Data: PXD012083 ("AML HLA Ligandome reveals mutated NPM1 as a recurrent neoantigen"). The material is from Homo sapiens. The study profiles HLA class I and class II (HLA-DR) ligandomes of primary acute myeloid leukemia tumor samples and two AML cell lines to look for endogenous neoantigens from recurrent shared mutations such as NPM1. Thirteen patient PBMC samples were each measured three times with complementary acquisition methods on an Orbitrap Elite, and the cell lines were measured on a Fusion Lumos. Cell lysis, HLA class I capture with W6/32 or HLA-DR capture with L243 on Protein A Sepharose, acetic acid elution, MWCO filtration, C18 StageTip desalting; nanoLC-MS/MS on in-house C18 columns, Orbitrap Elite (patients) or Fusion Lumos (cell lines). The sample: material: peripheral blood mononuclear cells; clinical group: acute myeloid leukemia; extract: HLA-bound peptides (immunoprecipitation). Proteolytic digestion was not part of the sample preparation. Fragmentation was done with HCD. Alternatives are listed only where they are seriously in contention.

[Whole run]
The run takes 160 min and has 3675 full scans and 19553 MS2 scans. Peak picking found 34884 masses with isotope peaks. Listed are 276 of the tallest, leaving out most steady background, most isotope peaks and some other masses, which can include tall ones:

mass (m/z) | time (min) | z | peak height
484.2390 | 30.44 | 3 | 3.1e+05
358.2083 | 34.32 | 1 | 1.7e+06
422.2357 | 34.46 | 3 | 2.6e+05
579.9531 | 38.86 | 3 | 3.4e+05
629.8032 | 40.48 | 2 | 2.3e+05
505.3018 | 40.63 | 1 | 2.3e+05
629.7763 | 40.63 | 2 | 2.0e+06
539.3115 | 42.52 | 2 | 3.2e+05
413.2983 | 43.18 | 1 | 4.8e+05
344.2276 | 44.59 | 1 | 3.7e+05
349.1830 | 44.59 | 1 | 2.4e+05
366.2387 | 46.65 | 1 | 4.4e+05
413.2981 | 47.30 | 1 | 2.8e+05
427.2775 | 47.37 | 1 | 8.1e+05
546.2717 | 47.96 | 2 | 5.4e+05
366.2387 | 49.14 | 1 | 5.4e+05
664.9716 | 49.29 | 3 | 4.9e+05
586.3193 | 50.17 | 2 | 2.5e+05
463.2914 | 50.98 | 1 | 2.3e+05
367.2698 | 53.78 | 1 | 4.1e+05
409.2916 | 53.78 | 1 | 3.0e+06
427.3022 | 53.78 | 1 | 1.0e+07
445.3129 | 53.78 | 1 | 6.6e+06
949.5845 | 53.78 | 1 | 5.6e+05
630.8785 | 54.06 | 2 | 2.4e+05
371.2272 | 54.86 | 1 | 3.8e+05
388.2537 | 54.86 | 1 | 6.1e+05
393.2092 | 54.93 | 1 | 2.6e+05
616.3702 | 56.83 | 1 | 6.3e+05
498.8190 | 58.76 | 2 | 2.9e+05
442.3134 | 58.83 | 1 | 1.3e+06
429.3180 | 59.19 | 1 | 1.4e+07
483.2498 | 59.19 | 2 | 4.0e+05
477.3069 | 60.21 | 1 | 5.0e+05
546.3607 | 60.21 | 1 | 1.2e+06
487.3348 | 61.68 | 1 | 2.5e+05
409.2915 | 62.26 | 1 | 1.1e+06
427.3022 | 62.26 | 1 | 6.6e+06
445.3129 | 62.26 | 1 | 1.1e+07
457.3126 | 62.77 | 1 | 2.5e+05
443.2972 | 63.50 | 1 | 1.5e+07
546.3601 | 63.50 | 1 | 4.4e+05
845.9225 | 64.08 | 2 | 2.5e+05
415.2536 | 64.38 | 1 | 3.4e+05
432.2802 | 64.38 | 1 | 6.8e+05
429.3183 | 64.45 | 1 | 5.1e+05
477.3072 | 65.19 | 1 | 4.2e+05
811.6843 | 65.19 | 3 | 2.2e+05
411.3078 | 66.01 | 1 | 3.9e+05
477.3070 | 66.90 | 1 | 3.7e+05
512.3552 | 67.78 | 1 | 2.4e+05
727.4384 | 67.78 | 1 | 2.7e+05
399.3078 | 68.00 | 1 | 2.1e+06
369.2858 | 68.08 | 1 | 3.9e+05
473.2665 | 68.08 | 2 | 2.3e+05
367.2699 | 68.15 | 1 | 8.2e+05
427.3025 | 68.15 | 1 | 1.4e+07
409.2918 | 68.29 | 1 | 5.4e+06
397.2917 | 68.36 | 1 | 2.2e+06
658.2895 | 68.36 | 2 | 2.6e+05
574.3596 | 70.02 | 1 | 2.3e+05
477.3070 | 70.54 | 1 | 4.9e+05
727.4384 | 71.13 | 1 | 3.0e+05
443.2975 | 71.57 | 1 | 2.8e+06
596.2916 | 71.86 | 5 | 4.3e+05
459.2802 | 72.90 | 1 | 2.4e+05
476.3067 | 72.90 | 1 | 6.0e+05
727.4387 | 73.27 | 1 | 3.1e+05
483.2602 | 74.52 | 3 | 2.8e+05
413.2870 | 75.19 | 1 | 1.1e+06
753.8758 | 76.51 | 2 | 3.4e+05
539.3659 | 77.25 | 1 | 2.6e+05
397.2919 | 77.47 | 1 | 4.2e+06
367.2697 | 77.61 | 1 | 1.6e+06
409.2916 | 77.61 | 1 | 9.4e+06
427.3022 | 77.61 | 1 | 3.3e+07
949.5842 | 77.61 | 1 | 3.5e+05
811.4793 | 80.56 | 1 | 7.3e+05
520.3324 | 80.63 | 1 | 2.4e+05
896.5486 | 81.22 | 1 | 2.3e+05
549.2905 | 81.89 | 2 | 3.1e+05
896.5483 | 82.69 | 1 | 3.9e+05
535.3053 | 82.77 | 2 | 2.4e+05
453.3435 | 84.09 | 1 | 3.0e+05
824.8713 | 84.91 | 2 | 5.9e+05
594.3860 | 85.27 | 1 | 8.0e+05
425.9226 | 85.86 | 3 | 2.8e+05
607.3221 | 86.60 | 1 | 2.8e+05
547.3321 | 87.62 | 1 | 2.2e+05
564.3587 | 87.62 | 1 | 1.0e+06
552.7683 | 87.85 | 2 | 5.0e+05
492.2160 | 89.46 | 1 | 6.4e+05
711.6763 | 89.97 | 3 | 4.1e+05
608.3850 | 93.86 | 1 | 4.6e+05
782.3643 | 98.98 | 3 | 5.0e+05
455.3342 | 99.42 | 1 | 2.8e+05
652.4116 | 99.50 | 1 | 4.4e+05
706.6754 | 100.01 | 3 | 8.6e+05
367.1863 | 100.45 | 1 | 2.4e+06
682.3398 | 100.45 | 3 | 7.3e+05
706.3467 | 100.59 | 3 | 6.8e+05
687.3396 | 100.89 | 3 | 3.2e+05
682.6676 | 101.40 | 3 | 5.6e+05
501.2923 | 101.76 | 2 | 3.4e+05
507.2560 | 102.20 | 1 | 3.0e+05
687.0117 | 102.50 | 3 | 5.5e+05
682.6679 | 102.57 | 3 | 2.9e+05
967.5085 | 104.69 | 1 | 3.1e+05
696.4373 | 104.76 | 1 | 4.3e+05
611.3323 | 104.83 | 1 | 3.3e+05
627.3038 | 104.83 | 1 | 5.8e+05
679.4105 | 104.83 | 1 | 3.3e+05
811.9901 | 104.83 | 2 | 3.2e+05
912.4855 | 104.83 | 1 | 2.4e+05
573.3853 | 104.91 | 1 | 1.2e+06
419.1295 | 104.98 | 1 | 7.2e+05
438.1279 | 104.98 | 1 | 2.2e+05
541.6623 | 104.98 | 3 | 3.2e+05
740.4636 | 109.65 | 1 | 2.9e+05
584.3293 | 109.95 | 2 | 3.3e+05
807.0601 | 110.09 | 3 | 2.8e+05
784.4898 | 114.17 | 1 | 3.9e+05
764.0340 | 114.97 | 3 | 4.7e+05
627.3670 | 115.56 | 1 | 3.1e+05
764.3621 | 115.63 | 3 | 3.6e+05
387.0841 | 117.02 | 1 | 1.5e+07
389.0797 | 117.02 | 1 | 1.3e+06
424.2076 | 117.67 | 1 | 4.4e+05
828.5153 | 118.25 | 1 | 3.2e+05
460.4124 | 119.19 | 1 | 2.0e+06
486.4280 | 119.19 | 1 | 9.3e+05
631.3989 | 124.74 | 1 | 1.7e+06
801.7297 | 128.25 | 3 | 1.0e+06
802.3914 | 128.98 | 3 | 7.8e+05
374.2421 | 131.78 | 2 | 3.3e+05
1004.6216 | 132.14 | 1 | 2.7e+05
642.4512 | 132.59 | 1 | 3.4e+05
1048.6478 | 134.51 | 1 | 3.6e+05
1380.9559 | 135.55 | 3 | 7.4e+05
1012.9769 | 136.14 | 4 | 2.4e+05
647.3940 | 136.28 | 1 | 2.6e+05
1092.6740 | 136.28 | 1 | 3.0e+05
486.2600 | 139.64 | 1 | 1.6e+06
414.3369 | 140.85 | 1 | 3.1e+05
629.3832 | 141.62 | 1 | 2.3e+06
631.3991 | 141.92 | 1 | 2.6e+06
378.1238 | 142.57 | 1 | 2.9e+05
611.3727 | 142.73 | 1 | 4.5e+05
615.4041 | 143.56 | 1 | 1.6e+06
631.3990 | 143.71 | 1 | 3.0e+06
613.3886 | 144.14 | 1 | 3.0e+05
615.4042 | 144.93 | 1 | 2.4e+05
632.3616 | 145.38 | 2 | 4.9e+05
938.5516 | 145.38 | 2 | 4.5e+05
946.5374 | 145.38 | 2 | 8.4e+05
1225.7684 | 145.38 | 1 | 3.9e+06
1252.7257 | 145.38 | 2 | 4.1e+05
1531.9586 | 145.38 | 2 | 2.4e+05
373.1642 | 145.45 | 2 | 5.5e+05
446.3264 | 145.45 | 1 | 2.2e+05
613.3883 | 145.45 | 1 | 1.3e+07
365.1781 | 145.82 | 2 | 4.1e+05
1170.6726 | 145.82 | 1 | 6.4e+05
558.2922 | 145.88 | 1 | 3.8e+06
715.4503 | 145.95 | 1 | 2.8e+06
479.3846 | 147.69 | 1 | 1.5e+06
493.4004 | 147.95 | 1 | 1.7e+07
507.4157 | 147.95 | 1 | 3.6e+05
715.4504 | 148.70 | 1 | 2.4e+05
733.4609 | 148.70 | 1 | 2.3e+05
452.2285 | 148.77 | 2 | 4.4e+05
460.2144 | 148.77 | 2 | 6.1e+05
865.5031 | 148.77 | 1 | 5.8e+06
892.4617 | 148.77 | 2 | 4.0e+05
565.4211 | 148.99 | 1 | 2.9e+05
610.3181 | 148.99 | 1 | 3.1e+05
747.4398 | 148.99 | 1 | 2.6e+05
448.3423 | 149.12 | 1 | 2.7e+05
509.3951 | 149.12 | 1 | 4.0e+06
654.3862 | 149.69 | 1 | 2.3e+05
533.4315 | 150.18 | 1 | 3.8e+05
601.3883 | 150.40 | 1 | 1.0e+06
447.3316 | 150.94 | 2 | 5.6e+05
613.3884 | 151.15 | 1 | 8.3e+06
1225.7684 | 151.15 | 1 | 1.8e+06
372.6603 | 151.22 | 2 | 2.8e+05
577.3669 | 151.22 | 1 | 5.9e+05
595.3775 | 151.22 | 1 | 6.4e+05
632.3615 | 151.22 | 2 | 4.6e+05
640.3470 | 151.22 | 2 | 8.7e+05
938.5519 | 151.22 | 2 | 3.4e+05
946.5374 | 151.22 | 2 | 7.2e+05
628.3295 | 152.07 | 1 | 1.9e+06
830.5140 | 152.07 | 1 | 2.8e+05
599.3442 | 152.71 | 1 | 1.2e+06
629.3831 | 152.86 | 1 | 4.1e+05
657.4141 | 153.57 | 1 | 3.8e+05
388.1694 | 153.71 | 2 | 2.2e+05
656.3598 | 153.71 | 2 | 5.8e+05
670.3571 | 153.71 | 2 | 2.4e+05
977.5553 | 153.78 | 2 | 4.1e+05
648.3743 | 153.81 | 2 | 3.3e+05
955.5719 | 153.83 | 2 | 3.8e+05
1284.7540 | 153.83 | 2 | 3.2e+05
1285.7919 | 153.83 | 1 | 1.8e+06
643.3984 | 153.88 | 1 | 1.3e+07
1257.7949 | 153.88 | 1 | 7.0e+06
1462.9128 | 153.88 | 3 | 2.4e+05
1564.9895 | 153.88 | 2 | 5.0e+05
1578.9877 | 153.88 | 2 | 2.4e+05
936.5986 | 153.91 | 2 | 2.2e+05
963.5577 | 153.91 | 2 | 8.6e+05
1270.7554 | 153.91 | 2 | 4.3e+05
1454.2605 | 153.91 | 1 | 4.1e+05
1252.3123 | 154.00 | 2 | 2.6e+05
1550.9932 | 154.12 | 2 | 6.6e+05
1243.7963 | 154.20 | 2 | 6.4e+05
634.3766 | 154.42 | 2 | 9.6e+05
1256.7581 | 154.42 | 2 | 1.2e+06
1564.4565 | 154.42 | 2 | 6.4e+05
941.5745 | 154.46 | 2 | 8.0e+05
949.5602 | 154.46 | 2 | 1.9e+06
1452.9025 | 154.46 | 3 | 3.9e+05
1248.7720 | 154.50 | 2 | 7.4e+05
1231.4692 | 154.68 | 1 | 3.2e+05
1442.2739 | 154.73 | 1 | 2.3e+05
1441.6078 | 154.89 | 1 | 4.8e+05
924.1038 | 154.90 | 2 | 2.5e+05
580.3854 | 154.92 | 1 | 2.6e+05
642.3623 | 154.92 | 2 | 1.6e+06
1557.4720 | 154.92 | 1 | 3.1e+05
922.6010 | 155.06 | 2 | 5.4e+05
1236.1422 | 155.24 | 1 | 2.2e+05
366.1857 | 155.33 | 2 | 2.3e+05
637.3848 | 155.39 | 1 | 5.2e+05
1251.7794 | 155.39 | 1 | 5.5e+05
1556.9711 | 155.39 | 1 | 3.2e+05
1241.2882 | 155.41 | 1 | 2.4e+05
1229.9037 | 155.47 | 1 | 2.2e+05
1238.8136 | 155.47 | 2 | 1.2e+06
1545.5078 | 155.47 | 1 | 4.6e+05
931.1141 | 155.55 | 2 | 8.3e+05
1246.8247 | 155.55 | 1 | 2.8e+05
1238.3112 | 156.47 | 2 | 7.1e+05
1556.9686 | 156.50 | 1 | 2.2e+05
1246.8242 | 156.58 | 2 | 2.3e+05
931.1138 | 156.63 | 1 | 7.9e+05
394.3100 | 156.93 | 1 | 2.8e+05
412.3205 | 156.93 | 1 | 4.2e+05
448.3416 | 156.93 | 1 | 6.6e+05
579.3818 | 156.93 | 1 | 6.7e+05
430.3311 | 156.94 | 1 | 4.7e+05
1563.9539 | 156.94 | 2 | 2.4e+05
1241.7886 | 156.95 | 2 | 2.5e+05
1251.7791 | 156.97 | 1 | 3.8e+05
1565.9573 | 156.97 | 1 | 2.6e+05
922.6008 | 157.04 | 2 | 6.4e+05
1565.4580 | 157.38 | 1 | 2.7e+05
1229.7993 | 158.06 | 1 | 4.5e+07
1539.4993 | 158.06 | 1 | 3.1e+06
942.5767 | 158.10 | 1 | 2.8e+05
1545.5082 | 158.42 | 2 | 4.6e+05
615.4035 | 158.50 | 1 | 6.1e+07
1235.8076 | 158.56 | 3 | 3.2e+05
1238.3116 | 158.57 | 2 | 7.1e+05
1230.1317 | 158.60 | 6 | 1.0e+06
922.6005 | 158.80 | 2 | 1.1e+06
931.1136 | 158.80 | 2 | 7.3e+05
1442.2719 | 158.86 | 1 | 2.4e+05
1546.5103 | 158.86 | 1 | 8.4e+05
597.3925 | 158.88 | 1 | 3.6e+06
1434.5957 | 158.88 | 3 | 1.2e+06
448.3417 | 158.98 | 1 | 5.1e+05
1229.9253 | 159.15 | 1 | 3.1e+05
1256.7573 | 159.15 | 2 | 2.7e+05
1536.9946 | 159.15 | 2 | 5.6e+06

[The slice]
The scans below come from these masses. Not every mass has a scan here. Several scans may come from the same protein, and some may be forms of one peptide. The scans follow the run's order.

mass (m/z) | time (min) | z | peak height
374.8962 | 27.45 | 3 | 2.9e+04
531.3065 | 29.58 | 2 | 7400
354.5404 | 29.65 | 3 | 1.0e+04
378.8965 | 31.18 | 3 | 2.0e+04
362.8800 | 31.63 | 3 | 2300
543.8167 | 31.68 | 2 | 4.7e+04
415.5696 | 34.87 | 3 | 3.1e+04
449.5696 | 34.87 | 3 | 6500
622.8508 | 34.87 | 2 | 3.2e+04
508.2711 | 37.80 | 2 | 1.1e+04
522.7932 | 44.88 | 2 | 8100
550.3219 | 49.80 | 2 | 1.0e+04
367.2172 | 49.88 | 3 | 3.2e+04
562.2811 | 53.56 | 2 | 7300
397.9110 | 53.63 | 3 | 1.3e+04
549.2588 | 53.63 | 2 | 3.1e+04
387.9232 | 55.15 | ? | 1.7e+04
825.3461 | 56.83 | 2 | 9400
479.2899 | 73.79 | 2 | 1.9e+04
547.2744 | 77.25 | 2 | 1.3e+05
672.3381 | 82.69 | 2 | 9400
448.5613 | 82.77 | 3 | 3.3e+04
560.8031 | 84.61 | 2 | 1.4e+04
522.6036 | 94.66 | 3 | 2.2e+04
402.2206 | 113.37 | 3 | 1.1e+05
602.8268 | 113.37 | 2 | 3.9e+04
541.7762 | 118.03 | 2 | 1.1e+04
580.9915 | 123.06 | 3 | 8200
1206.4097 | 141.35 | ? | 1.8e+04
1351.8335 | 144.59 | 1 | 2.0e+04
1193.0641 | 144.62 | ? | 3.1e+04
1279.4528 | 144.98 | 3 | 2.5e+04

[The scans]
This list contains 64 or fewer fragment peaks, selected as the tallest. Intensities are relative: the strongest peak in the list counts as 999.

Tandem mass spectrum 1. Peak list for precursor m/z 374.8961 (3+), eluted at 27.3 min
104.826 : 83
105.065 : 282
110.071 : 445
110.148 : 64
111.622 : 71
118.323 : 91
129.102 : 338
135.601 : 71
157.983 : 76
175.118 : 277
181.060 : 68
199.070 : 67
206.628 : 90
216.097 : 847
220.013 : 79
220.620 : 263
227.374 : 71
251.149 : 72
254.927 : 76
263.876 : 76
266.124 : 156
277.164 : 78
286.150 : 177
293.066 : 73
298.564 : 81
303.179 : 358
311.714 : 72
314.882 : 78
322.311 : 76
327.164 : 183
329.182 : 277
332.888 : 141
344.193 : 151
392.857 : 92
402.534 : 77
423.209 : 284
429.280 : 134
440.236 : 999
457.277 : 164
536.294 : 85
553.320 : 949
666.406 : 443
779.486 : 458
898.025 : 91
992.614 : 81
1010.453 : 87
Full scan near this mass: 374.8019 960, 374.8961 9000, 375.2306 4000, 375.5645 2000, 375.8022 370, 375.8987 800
Fragment ions: immonium H at 110.071 | y1 at 175.118 | int(SQ) at 216.097 | y3++ at 220.620 | int(IH) at 251.149 | int(HQ) at 266.124 | y4++ at 277.164 | y2-NH3 at 286.150 | y2 at 303.179 | b3-NH3 at 327.164 | int(SQL) at 329.182 | b3 at 344.193 | y3-NH3 at 423.209 | a4 at 429.280 | y3 at 440.236 | b4 at 457.277 | y4-NH3 at 536.294 | y4 at 553.320 | y5 at 666.406 | y6 at 779.486
Peptide call: KSQLIIHQR
Confidence: weak
Also possible: KSQLLLHQR (weak)
I/L variants: identical fragment masses.
Protein: Zinc finger protein 182 (ZNF182, P17025) (or a close relative)

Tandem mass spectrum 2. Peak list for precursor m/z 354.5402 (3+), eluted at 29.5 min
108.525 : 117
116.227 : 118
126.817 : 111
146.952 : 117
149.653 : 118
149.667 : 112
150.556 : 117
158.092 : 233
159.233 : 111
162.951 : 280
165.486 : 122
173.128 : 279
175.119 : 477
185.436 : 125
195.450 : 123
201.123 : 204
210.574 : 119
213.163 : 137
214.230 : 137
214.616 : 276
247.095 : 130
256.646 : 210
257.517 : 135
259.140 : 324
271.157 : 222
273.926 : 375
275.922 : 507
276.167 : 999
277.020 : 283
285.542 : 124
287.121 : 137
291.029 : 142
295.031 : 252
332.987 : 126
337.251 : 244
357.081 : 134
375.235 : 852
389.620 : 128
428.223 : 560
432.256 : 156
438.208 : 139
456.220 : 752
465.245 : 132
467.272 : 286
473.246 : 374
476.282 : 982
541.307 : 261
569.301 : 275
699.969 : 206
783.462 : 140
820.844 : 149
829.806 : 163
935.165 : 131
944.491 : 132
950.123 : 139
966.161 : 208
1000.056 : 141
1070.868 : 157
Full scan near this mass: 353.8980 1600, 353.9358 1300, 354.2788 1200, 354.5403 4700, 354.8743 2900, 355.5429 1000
Fragment ions: y1-NH3 at 158.092 | y1 at 175.119 | y2-NH3 at 259.140 | y2 at 276.167 | y3 at 375.235 | b4-NH3 at 456.220 | b4 at 473.246 | y4 at 476.282 | b5-NH3 at 569.301
Peptide call: QSRTITVTR
Confidence: very strong
Also possible: none
Protein: Neuroblast differentiation-associated protein AHNAK (AHNAK, Q09666)

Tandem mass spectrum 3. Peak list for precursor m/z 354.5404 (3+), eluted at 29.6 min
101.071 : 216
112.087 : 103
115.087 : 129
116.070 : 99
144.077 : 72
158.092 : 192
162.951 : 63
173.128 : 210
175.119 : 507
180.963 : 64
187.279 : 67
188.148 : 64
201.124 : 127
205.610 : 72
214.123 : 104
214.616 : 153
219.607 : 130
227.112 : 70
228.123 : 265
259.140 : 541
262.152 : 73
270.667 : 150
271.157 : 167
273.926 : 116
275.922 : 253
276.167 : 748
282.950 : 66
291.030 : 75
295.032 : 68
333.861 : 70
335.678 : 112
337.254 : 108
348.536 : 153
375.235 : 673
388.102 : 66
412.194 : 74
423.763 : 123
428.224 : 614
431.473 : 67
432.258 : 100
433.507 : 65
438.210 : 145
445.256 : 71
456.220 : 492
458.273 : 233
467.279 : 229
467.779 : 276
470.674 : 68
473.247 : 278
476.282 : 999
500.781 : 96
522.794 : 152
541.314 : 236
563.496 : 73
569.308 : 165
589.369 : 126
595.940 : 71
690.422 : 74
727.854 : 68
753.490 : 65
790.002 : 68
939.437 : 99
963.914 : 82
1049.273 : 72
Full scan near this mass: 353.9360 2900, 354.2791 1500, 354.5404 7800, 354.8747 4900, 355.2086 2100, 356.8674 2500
Same precursor as scan 2 and at about the same time. Shared peaks include scan 2's b4, y1, y2, y3 and y4.
Fragment ions: a1 at 101.071 | immonium R-NH3 at 112.087 | y1-NH3 at 158.092 | int(TV-CO) at 173.128 | y1 at 175.119 | int(TV) at 201.124 | b4-H2O++ at 228.123 | y2-NH3 at 259.140 | y2 at 276.167 | b6-NH3++ at 335.678 | parent-H2O+++ at 348.536 | y3 at 375.235 | y7++ at 423.763 | a4 at 445.256 | b4-NH3 at 456.220 | y4-H2O at 458.273 | y8++ at 467.279 | b4 at 473.247 | y4 at 476.282 | b5-NH3 at 569.308 | y5 at 589.369 | y6 at 690.422
Peptide call: QSRTITVTR
Confidence: very strong
Also possible: none
Protein: Neuroblast differentiation-associated protein AHNAK (AHNAK, Q09666)

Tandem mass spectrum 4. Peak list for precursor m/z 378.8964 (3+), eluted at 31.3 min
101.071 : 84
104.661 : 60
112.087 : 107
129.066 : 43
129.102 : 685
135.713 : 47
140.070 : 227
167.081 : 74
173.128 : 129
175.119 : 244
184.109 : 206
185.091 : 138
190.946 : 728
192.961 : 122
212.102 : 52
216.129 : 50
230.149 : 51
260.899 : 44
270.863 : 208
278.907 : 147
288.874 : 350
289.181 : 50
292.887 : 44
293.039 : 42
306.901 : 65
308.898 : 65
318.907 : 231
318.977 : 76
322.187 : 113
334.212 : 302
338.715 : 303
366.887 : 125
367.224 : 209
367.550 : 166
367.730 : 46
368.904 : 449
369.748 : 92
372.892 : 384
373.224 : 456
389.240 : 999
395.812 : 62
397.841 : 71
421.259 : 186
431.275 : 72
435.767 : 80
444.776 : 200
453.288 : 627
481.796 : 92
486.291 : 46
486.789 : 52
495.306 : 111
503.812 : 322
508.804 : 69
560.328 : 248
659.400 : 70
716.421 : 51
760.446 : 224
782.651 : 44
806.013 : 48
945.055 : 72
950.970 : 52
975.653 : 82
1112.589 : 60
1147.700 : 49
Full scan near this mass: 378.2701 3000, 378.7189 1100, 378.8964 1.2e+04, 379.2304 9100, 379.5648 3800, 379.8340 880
Fragment ions: a1 at 101.071 | immonium R-NH3 at 112.087 | y1 at 175.119 | b2-H2O at 212.102 | int(TK) at 230.149 | y4++ at 289.181 | y2 at 322.187 | y5++ at 338.715 | parent-H2O+++ at 372.892 | parent-NH3+++ at 373.224 | y6++ at 389.240 | y3 at 421.259 | y7-NH3++ at 444.776 | y7++ at 453.288 | y8++ at 503.812 | y4-NH3 at 560.328 | y5-NH3 at 659.400 | y6-NH3 at 760.446
Peptide call: QTKTVRVFR
Confidence: very strong
Also possible: none
Protein: SWI/SNF-related matrix-associated actin-dependent regulator of chromatin subfamily A member 5 (SMARCA5, O60264)

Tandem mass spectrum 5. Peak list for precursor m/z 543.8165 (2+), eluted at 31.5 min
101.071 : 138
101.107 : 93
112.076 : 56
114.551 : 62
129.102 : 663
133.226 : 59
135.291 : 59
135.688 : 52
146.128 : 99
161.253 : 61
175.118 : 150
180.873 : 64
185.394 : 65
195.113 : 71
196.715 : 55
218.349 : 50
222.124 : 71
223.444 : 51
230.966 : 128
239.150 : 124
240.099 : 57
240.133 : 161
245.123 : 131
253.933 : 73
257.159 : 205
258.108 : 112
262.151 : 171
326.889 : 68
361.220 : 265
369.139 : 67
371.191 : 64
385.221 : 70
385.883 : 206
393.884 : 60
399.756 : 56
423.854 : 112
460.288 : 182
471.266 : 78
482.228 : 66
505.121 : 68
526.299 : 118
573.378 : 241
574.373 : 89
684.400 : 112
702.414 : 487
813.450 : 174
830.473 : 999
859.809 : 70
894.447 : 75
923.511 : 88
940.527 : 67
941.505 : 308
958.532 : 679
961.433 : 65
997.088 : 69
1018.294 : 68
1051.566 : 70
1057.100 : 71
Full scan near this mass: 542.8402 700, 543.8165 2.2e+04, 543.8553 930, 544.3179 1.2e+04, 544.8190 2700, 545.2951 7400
Fragment ions: immonium Q at 101.071 | a1 at 101.107 | y1 at 175.118 | b2-H2O at 239.150 | int(QE-H2O) at 240.099 | b2-NH3 at 240.133 | y2-NH3 at 245.123 | b2 at 257.159 | int(QE) at 258.108 | y2 at 262.151 | y3 at 361.220 | int(QEI) at 371.191 | b3 at 385.221 | y4 at 460.288 | y5 at 573.378 | y6-H2O at 684.400 | y6 at 702.414 | y7-NH3 at 813.450 | y7 at 830.473 | y8-H2O at 940.527 | y8-NH3 at 941.505 | y8 at 958.532
Peptide call: KQQEIVVSR
Confidence: very strong
Also possible: none
Protein: Splicing factor 3B subunit 3 (SF3B3, Q15393)

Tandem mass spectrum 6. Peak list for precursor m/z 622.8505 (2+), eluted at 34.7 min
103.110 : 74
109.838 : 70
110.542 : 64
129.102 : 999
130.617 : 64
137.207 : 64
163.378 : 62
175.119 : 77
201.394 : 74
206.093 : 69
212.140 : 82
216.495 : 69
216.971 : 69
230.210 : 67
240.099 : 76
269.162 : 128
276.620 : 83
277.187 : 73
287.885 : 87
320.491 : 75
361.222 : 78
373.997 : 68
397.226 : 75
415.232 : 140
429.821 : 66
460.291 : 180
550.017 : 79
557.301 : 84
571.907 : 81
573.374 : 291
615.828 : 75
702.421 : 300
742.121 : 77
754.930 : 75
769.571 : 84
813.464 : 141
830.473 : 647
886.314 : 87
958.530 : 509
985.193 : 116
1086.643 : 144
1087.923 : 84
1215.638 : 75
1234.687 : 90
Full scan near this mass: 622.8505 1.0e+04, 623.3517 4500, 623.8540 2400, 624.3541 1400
Relative to scan 5, this peptide measures about 158.07 Da heavier. The peaks in common include scan 5's y1, y3, y4, y5, y6, y7 and y8. Shifted by that mass: scan 5's b2 to 415.232 (b4 here).
Fragment ions: y1 at 175.119 | b3-H2O at 269.162 | y3 at 361.222 | b4-H2O at 397.226 | b4 at 415.232 | y4 at 460.291 | y5 at 573.374 | y6 at 702.421 | y7 at 830.473 | y8 at 958.530 | y9 at 1086.643
Peptide call: GTKQQEIVVSR
Confidence: very strong
Also possible: none
Protein: Splicing factor 3B subunit 3 (SF3B3, Q15393)

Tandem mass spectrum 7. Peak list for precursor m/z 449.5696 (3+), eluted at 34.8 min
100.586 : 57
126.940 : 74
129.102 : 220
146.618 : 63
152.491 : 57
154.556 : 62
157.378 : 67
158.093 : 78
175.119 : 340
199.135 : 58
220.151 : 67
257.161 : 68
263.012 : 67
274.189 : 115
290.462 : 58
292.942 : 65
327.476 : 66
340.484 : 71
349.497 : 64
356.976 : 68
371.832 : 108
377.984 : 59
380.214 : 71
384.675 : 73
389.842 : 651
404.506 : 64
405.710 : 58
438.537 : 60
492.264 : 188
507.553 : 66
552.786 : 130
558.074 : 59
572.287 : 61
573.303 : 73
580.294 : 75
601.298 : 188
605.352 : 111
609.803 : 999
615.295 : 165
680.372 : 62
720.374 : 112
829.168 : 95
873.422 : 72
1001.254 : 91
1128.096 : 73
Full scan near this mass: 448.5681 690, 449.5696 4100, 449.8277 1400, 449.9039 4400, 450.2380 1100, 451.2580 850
Fragment ions: y1-NH3 at 158.093 | y1 at 175.119 | y2-NH3 at 257.161 | y2 at 274.189 | y4 at 492.264 | y9++ at 552.786 | y10-NH3++ at 601.298 | y5 at 605.352 | y10++ at 609.803 | y6 at 720.374
Peptide call: KNNNRDLSMVR
Confidence: very strong
Also possible: none
Protein: Calcium load-activated calcium channel (TMCO1, Q9UM00)

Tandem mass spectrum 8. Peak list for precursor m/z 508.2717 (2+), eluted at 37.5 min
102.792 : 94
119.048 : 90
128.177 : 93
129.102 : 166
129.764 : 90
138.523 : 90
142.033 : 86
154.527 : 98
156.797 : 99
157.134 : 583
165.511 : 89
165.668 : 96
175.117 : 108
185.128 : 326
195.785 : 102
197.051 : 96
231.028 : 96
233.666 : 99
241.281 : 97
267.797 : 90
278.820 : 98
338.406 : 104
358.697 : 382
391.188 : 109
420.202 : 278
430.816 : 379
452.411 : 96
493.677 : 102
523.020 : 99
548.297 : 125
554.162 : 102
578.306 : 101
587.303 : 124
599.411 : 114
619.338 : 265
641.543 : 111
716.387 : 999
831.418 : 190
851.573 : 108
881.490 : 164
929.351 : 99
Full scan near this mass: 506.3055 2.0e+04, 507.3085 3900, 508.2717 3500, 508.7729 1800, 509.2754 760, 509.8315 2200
Fragment ions: a2 at 157.134 | y1 at 175.117 | b2 at 185.128 | y6++ at 358.697 | y3 at 420.202 | y4 at 548.297 | y5 at 619.338 | y6 at 716.387 | y7 at 831.418
Peptide call: ALDPAKMNR
Confidence: very strong
Also possible: none
Protein: E3 ubiquitin-protein ligase RNF213 (RNF213, Q63HN8)

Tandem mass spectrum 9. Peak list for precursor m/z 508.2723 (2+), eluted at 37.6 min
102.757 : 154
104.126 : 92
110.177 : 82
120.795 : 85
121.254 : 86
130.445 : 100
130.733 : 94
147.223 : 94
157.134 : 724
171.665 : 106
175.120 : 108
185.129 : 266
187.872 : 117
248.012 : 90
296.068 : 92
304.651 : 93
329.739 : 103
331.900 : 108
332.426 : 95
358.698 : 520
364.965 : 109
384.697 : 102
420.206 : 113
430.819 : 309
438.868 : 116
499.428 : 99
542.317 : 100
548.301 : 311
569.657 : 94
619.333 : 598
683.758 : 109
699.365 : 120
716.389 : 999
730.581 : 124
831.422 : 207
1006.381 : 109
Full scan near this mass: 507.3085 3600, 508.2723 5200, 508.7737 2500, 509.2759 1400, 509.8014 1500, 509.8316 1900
Same precursor as scan 8 and at about the same time. Shared peaks include scan 8's b2, y1, y3, y4, y5, y6, y6++ and y7.
Fragment ions: a2 at 157.134 | y1 at 175.120 | b2 at 185.129 | y6++ at 358.698 | y3 at 420.206 | y4 at 548.301 | y5 at 619.333 | y6-NH3 at 699.365 | y6 at 716.389 | y7 at 831.422
Peptide call: ALDPAKMNR
Confidence: very strong
Also possible: none
Protein: E3 ubiquitin-protein ligase RNF213 (RNF213, Q63HN8)

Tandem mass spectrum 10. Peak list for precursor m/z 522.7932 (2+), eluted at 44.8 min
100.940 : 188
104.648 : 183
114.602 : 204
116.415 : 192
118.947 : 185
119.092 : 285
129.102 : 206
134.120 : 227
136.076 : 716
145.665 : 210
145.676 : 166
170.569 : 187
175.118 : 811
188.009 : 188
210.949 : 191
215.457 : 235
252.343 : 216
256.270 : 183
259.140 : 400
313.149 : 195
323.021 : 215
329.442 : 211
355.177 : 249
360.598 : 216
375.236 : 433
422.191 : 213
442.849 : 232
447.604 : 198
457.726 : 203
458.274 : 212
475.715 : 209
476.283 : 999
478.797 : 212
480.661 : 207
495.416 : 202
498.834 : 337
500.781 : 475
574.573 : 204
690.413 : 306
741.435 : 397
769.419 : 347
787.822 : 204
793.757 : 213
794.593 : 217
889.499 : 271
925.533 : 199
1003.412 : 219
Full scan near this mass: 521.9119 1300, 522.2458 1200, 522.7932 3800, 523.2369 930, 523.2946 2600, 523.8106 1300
Against scan 2, this peptide measures about 17.03 Da lighter. Recurring here: scan 2's y1, y3 and y4.
Fragment ions: y1 at 175.118 | y2-NH3 at 259.140 | b3 at 355.177 | y3 at 375.236 | y4-H2O at 458.274 | y4 at 476.283 | y6 at 690.413 | b7 at 769.419
Peptide call: [-17.0265]-QSRTITVTR
Confidence: very strong
Also possible: none
Protein: Neuroblast differentiation-associated protein AHNAK (AHNAK, Q09666)

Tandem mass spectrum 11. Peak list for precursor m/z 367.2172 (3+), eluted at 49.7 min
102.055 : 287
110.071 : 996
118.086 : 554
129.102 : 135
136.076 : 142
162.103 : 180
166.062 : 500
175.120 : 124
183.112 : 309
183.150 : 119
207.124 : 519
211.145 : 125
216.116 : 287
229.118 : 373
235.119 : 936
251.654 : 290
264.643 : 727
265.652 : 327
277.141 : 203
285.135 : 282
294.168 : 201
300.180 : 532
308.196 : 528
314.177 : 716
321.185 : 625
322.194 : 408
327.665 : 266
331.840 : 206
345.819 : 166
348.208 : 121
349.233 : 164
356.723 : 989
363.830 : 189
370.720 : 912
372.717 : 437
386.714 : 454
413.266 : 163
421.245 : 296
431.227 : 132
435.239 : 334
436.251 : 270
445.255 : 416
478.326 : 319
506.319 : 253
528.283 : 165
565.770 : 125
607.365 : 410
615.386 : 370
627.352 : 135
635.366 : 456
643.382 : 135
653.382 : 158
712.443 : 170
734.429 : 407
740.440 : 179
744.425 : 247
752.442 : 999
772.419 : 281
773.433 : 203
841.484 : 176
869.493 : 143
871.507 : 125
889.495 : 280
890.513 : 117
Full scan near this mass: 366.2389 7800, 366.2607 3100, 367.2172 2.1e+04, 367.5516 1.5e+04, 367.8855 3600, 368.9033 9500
Fragment ions: immonium E at 102.055 | immonium H at 110.071 | y1 at 118.086 | a2 at 183.150 | b2 at 211.145 | y2-H2O at 229.118 | y5++ at 308.196 | b5++ at 321.185 | b3 at 348.208 | b6++ at 370.720 | int(HHR) at 431.227 | y7-H2O++ at 436.251 | y7++ at 445.255 | int(HRVI) at 506.319 | int(PHHR) at 528.283 | y5 at 615.386 | int(PHHRV) at 627.352 | a6 at 712.443 | y6-H2O at 734.429 | b6 at 740.440 | y6 at 752.442 | y7 at 889.495
Peptide call: LPHHRVIEV
Confidence: very strong
Also possible: none
Protein: BOS complex subunit NOMO1 (NOMO1, Q15155) (or a close relative)

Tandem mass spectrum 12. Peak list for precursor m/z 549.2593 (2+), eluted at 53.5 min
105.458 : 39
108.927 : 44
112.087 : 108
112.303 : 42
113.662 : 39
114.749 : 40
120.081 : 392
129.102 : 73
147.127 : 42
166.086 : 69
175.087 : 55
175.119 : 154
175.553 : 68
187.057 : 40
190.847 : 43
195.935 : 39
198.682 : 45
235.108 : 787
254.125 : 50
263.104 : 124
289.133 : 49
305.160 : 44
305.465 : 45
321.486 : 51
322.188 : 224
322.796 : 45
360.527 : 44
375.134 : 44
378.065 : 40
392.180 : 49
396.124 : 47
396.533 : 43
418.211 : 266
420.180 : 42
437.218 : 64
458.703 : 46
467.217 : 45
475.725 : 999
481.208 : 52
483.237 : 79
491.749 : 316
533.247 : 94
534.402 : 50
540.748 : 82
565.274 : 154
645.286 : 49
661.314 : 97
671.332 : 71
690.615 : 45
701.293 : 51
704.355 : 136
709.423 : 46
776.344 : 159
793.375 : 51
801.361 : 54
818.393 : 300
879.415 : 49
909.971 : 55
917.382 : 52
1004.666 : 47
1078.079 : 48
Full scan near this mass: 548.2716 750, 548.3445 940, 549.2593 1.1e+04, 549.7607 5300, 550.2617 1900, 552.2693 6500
Fragment ions: immonium R-NH3 at 112.087 | immonium F at 120.081 | y1 at 166.086 | a2 at 235.108 | b2 at 263.104 | y2-NH3 at 305.160 | y2 at 322.188 | y6++ at 418.211 | y3-NH3 at 420.180 | y3 at 437.218 | y7-NH3++ at 483.237 | y7++ at 491.749 | b4 at 533.247 | parent-NH3++ at 540.748 | y4 at 565.274 | b5 at 661.314 | y5-NH3 at 704.355 | b6 at 776.344 | y6-NH3 at 818.393
Peptide call: DFNRQDRF
Confidence: very strong
Also possible: none
Protein: Scaffold attachment factor B1 (SAFB, Q15424)

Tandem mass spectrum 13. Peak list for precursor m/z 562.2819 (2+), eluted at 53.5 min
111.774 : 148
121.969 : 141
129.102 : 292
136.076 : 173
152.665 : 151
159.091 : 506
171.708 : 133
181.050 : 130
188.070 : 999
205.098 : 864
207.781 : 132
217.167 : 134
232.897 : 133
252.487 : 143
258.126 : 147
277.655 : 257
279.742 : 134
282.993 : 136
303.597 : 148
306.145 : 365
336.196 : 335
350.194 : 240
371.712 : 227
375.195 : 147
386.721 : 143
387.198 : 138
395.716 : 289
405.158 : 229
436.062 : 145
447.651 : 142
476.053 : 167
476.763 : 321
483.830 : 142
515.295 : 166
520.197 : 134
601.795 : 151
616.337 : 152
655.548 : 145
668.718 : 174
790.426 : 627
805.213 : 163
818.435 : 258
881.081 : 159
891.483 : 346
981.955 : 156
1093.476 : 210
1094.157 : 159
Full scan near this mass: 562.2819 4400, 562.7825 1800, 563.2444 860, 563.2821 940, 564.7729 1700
Fragment ions: immonium W at 159.091 | y1 at 205.098 | y2 at 306.145 | b3 at 387.198 | b4 at 515.295 | b5 at 616.337 | a7 at 790.426 | b7 at 818.435
Peptide call: RTEKTMATW
Confidence: very strong
Also possible: none
Protein: Pericentriolar material 1 protein (PCM1, Q15154)

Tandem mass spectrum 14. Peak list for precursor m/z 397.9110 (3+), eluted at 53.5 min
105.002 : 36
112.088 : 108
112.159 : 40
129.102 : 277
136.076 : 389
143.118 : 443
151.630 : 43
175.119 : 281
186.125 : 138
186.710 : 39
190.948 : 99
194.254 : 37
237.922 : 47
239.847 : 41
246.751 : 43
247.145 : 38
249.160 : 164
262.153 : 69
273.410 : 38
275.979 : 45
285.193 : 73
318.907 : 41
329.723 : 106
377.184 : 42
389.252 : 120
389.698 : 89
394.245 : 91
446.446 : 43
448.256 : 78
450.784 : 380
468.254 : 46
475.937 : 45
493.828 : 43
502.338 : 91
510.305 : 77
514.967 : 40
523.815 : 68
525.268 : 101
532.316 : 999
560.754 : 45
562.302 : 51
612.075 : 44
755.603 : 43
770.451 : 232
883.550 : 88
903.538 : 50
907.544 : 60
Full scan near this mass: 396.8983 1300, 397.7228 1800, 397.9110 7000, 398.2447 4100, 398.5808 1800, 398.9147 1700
Fragment ions: immonium R-NH3 at 112.088 | immonium Y at 136.076 | y1 at 175.119 | y3-H2O++ at 186.125 | y5++ at 329.723 | y3 at 389.252 | y6++ at 394.245 | y7++ at 450.784 | y4 at 502.338 | y8++ at 532.316 | int(YIER) at 562.302 | y6-NH3 at 770.451
Peptide call: KYIERIITR
Confidence: very strong
Also possible: none
Protein: Protein ecdysoneless homolog (ECD, O95905)

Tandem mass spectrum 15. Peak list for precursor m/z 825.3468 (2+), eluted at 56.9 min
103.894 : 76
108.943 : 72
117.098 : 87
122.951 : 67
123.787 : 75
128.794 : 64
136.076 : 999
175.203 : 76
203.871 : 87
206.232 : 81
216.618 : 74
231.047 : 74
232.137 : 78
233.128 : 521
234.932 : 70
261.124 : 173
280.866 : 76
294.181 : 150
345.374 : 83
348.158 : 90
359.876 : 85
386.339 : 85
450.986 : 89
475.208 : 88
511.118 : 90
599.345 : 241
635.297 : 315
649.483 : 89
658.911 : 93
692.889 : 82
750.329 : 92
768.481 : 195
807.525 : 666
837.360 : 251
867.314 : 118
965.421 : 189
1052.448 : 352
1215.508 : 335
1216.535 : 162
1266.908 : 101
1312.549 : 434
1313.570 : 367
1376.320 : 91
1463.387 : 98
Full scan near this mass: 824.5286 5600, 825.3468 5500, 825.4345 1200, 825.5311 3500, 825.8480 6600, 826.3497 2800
Fragment ions: immonium Y at 136.076 | int(SYP) at 348.158 | y5 at 635.297 | y6 at 750.329 | y7 at 837.360 | y8 at 965.421 | y9 at 1052.448 | y10 at 1215.508 | y11 at 1312.549
Peptide call: SSYPYSQSDQSMNR
Confidence: very strong
Also possible: none
Protein: BAG family molecular chaperone regulator 4 (BAG4, O95429)

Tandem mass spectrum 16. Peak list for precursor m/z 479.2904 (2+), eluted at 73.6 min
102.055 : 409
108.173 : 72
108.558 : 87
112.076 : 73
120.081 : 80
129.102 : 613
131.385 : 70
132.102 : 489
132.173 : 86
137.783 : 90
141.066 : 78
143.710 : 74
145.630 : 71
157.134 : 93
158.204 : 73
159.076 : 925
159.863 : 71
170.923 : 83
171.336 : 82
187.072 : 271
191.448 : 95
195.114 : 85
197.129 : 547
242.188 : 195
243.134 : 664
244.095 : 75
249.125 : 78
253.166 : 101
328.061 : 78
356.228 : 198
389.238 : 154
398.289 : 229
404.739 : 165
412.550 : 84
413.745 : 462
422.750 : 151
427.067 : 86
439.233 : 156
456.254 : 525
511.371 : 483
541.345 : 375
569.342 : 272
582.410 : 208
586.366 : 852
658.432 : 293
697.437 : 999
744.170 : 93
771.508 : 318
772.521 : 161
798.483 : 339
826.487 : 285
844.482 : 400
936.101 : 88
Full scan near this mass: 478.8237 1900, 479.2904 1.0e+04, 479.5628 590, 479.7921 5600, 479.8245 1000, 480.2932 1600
Fragment ions: immonium E at 102.055 | y1 at 132.102 | a2 at 159.076 | b2 at 187.072 | int(LK) at 242.188 | y2-H2O at 243.134 | y3 at 389.238 | int(RLK) at 398.289 | b7-H2O++ at 404.739 | b7++ at 413.745 | b4-NH3 at 439.233 | b4 at 456.254 | int(IRLK) at 511.371 | a5 at 541.345 | b5 at 569.342 | y5 at 658.432 | b6 at 697.437 | y6 at 771.508 | a7 at 798.483 | b7 at 826.487
Peptide call: DAIRLKEI
Confidence: very strong
Also possible: none
Protein: Protein bicaudal D homolog 2 (BICD2, Q8TD16) (or a close relative)

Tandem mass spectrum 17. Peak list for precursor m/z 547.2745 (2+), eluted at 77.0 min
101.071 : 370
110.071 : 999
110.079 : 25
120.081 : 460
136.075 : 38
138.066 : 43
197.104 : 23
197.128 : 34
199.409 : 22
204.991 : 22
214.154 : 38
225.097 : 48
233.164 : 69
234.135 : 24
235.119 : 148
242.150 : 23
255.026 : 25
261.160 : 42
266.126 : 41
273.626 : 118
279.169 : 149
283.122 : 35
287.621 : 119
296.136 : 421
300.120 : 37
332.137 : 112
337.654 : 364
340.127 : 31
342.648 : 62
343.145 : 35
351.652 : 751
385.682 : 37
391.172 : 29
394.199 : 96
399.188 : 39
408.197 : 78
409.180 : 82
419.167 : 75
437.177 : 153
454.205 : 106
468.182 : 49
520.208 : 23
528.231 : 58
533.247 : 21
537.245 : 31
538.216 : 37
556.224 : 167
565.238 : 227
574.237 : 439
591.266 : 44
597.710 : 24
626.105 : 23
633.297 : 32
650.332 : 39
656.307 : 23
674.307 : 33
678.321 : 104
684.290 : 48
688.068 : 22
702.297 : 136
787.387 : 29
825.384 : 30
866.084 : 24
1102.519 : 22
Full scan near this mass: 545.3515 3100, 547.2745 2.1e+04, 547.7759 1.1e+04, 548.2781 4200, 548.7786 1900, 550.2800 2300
Fragment ions: immonium Q at 101.071 | immonium H at 110.071 | immonium F at 120.081 | int(SH-CO) at 197.104 | int(QL-CO) at 214.154 | int(SH) at 225.097 | b2 at 235.119 | int(QL) at 242.150 | y2-H2O at 261.160 | int(HQ) at 266.126 | y2 at 279.169 | b5++ at 287.621 | int(PDS) at 300.120 | b3-H2O at 332.137 | int(DSH) at 340.127 | b6-H2O++ at 342.648 | b6++ at 351.652 | b7-H2O++ at 399.188 | b7++ at 408.197 | a4 at 409.180 | b4-H2O at 419.167 | b4 at 437.177 | int(DSHQ) at 468.182 | b5-H2O at 556.224 | int(PDSHQ) at 565.238 | b5 at 574.237 | int(PDSHQL) at 678.321 | b6-H2O at 684.290 | b6 at 702.297
Peptide call: HPDSHQLFI
Confidence: very strong
Also possible: none
Protein: Ras GTPase-activating protein-binding protein 1 (G3BP1, Q13283)

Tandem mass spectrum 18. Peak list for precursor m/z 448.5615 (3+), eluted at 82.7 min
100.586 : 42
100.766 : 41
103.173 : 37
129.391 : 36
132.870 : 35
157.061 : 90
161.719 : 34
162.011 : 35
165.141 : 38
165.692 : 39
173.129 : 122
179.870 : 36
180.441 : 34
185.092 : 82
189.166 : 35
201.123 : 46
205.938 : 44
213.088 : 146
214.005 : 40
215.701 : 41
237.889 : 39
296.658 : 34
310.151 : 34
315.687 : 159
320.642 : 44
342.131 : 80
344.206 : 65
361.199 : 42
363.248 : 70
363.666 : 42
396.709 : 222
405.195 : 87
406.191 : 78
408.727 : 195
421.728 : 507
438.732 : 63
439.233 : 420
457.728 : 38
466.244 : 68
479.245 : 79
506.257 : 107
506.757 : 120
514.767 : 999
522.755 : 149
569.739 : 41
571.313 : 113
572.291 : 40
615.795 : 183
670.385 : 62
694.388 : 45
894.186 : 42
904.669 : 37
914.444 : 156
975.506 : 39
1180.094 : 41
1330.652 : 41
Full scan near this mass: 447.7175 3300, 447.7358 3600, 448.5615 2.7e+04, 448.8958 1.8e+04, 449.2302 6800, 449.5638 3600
Fragment ions: a2 at 173.129 | b2 at 201.123 | int(PDE) at 342.131 | y5++ at 344.206 | y2 at 361.199 | y6++ at 408.727 | y7-NH3++ at 457.728 | y7++ at 466.244 | y8-NH3++ at 506.257 | y8-NH3++ isotope at 506.757 | y8++ at 514.767 | y4-NH3 at 571.313 | y9++ at 572.291 | y10++ at 615.795 | y5-NH3 at 670.385 | y7-NH3 at 914.444
Peptide call: LSDPDEVARRW
Confidence: very strong
Also possible: none
Protein: Protein C-ets-1 (ETS1, P14921)

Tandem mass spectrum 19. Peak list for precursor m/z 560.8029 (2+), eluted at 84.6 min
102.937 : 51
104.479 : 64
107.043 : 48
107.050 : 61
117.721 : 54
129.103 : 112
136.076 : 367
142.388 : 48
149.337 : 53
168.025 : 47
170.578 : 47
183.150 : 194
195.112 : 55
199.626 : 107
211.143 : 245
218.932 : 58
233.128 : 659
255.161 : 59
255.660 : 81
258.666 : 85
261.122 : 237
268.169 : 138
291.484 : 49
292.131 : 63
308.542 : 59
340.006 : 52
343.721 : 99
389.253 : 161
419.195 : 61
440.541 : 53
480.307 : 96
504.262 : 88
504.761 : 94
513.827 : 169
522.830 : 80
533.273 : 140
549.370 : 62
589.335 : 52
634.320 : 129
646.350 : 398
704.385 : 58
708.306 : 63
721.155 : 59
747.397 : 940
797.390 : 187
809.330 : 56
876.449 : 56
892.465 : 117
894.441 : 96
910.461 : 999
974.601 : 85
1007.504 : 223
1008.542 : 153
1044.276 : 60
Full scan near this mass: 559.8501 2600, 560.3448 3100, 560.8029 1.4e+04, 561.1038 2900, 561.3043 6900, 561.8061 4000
Fragment ions: immonium Y at 136.076 | a2 at 183.150 | b2 at 211.143 | int(PY-CO) at 233.128 | int(PY) at 261.122 | y3 at 389.253 | y9++ at 504.262 | y9++ isotope at 504.761 | y5 at 589.335 | y6 at 646.350 | y7 at 747.397 | y8 at 910.461 | y9 at 1007.504
Peptide call: LPYTGAETRI
Confidence: very strong
Also possible: none
Protein: Lysyl oxidase homolog 3 (LOXL3, P58215)

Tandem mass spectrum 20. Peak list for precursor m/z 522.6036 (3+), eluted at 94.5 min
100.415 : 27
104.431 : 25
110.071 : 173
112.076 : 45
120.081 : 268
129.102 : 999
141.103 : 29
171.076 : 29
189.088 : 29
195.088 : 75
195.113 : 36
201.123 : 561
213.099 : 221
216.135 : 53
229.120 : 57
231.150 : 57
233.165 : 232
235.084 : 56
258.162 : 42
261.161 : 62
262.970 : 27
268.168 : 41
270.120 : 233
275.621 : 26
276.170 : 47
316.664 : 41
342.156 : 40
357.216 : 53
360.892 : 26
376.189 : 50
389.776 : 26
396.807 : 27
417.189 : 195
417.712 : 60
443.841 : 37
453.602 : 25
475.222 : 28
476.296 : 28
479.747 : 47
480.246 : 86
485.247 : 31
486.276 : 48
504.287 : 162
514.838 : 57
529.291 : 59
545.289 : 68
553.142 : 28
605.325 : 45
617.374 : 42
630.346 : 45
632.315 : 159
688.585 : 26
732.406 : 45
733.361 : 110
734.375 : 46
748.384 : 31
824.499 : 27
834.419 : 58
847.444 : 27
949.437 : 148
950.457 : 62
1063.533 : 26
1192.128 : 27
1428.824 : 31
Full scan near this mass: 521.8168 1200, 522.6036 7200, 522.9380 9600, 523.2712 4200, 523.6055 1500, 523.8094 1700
Fragment ions: immonium H at 110.071 | immonium F at 120.081 | int(TS-H2O) at 171.076 | int(TS) at 189.088 | y2-H2O at 195.088 | a2 at 201.123 | y2 at 213.099 | int(SK) at 216.135 | b2 at 229.120 | int(FI-CO) at 233.165 | int(FI) at 261.161 | y3 at 270.120 | y6++ at 316.664 | int(FGH) at 342.156 | b3 at 357.216 | int(FID) at 376.189 | y4 at 417.189 | y8++ at 417.712 | y9++ at 475.222 | b4-H2O at 486.276 | b4 at 504.287 | y5 at 545.289 | b5 at 617.374 | y6 at 632.315 | b6 at 732.406 | y7 at 733.361 | y8 at 834.419 | y9 at 949.437
Peptide call: DLKFIDTTSKFGHG
Confidence: very strong
Also possible: none
Protein: Large ribosomal subunit protein uL3 (RPL3, P39023)

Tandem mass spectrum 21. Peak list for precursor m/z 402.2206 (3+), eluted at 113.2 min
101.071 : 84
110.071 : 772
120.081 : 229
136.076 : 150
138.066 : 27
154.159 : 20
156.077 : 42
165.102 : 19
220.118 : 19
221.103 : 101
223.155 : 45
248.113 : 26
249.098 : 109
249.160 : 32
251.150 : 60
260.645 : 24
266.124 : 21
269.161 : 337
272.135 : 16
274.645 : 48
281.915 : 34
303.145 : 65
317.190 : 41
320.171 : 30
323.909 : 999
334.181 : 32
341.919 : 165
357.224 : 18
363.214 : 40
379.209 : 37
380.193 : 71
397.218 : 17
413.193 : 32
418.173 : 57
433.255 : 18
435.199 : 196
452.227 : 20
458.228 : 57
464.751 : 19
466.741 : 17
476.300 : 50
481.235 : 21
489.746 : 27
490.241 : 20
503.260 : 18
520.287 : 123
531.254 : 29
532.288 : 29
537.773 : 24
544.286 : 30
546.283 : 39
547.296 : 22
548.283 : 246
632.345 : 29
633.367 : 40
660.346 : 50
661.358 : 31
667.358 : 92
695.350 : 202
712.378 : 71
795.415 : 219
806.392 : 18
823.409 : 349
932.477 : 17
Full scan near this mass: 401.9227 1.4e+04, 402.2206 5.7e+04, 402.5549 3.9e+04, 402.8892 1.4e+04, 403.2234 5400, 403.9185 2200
Fragment ions: immonium Q at 101.071 | immonium H at 110.071 | immonium F at 120.081 | immonium Y at 136.076 | a2 at 249.160 | y2-H2O at 251.150 | y2 at 269.161 | b4++ at 274.645 | y3-H2O at 379.209 | y3-NH3 at 380.193 | y3 at 397.218 | int(FQH) at 413.193 | b3 at 433.255 | int(YRD) at 435.199 | y7++ at 464.751 | a4 at 520.287 | b4-NH3 at 531.254 | int(RDIF) at 532.288 | y8-NH3++ at 537.773 | y4 at 544.286 | y8++ at 546.283 | b4 at 548.283 | a5 at 633.367 | b5 at 661.358
Peptide call: LYRDIFQHL
Confidence: very strong
Also possible: none
Protein: Transcription factor NF-E2 45 kDa subunit (NFE2, Q16621)

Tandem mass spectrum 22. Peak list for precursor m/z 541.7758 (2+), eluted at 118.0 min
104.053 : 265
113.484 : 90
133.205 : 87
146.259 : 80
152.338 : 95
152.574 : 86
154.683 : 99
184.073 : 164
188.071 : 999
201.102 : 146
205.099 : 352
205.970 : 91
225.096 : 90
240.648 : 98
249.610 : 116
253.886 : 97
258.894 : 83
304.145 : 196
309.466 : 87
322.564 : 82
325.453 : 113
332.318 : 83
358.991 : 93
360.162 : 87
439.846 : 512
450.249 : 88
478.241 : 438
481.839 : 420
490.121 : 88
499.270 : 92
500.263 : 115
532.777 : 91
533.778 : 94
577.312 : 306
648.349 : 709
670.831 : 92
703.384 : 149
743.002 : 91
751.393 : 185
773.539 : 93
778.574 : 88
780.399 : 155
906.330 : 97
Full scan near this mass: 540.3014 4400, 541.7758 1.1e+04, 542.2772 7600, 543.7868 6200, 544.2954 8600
Fragment ions: immonium M at 104.053 | y1 at 205.099 | b2 at 225.096 | a5 at 450.249 | b5 at 478.241 | parent-H2O++ at 532.777 | b6 at 577.312 | b7 at 648.349
Peptide call: HSGPVVAMVW
Confidence: very strong
Also possible: none
Protein: Nucleoside diphosphate kinase A (NME1, P15531)

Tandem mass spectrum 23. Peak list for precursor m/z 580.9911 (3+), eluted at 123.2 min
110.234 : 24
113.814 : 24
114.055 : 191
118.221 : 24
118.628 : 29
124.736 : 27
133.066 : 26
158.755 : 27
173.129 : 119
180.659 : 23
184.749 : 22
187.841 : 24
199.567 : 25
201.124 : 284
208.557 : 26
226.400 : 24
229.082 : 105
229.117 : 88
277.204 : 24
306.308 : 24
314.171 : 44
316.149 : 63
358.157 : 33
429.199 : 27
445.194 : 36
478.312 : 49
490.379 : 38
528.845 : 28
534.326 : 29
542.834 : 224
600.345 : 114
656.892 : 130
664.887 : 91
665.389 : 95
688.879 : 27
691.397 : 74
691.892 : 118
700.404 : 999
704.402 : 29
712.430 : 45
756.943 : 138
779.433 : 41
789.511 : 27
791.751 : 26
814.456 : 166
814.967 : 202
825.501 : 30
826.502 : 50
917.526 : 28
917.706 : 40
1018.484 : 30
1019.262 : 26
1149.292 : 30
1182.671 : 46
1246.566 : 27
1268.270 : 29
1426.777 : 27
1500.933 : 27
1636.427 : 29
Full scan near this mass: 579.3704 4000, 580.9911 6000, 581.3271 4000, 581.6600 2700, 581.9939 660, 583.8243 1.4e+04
Fragment ions: b1 at 114.055 | int(IS-CO) at 173.129 | int(IS) at 201.124 | b2 at 229.082 | int(DI) at 229.117 | a3 at 314.171 | int(DIS) at 316.149 | b4 at 429.199 | int(SLDE) at 445.194 | y9++ at 478.312 | y10-NH3++ at 534.326 | y10++ at 542.834 | y11++ at 600.345 | y12++ at 656.892 | y13-H2O++ at 691.397 | y13-NH3++ at 691.892 | y13++ at 700.404 | y14++ at 756.943 | y15++ at 814.456 | y8-NH3 at 825.501
Peptide call: [+42.0106]-ADISLDELIRKRGAAA
Confidence: strong
Also possible: none
Protein: Polymerase delta-interacting protein 3 (POLDIP3, Q9BY77)

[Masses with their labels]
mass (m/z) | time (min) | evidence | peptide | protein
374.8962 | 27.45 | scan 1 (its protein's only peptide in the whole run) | KSQLIIHQR (I or L uncertain) | ZNF182 (or a close relative) (rests on one peptide)
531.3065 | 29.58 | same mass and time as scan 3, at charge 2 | QSRTITVTR | AHNAK
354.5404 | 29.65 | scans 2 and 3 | QSRTITVTR | AHNAK
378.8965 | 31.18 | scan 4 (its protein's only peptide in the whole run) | QTKTVRVFR | SMARCA5 (rests on one peptide)
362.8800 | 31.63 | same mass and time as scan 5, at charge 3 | KQQEIVVSR | SF3B3
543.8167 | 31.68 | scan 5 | KQQEIVVSR | SF3B3
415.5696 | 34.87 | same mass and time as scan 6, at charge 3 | GTKQQEIVVSR | SF3B3
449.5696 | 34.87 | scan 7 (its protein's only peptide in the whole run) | KNNNRDLSMVR | TMCO1 (rests on one peptide)
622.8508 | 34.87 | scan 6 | GTKQQEIVVSR | SF3B3
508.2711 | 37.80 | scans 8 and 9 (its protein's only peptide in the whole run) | ALDPAKMNR | RNF213 (rests on one peptide)
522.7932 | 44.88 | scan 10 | [-17.0265]-QSRTITVTR | AHNAK
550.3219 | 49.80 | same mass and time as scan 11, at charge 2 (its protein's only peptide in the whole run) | LPHHRVIEV | NOMO1 (or a close relative) (rests on one peptide)
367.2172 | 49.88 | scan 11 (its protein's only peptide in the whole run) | LPHHRVIEV | NOMO1 (or a close relative) (rests on one peptide)
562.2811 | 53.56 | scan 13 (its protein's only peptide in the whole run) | RTEKTMATW | PCM1 (rests on one peptide)
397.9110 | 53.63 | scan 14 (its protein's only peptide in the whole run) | KYIERIITR | ECD (rests on one peptide)
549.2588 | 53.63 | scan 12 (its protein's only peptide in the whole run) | DFNRQDRF | SAFB (rests on one peptide)
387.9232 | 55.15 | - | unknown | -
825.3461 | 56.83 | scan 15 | SSYPYSQSDQSMNR | BAG4
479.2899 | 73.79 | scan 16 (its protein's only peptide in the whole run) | DAIRLKEI | BICD2 (or a close relative) (rests on one peptide)
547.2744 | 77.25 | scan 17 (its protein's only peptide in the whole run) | HPDSHQLFI | G3BP1 (rests on one peptide)
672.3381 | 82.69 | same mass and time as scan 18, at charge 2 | LSDPDEVARRW | ETS1
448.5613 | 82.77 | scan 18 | LSDPDEVARRW | ETS1
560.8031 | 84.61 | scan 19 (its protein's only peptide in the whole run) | LPYTGAETRI | LOXL3 (rests on one peptide)
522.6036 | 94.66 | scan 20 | DLKFIDTTSKFGHG | RPL3
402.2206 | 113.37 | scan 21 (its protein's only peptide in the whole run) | LYRDIFQHL | NFE2 (rests on one peptide)
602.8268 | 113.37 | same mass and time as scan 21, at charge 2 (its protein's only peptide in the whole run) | LYRDIFQHL | NFE2 (rests on one peptide)
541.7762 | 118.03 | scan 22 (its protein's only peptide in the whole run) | HSGPVVAMVW | NME1 (rests on one peptide)
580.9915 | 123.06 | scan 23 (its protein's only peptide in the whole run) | [+42.0106]-ADISLDELIRKRGAAA | POLDIP3 (rests on one peptide)
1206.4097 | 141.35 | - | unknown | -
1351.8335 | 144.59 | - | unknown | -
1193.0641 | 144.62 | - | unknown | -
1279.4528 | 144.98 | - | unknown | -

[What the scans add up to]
- Scans 5 and 6: 2 peptides of Splicing factor 3B subunit 3 (SF3B3, Q15393). These scans cover residues 24-34 of its 1217 residues.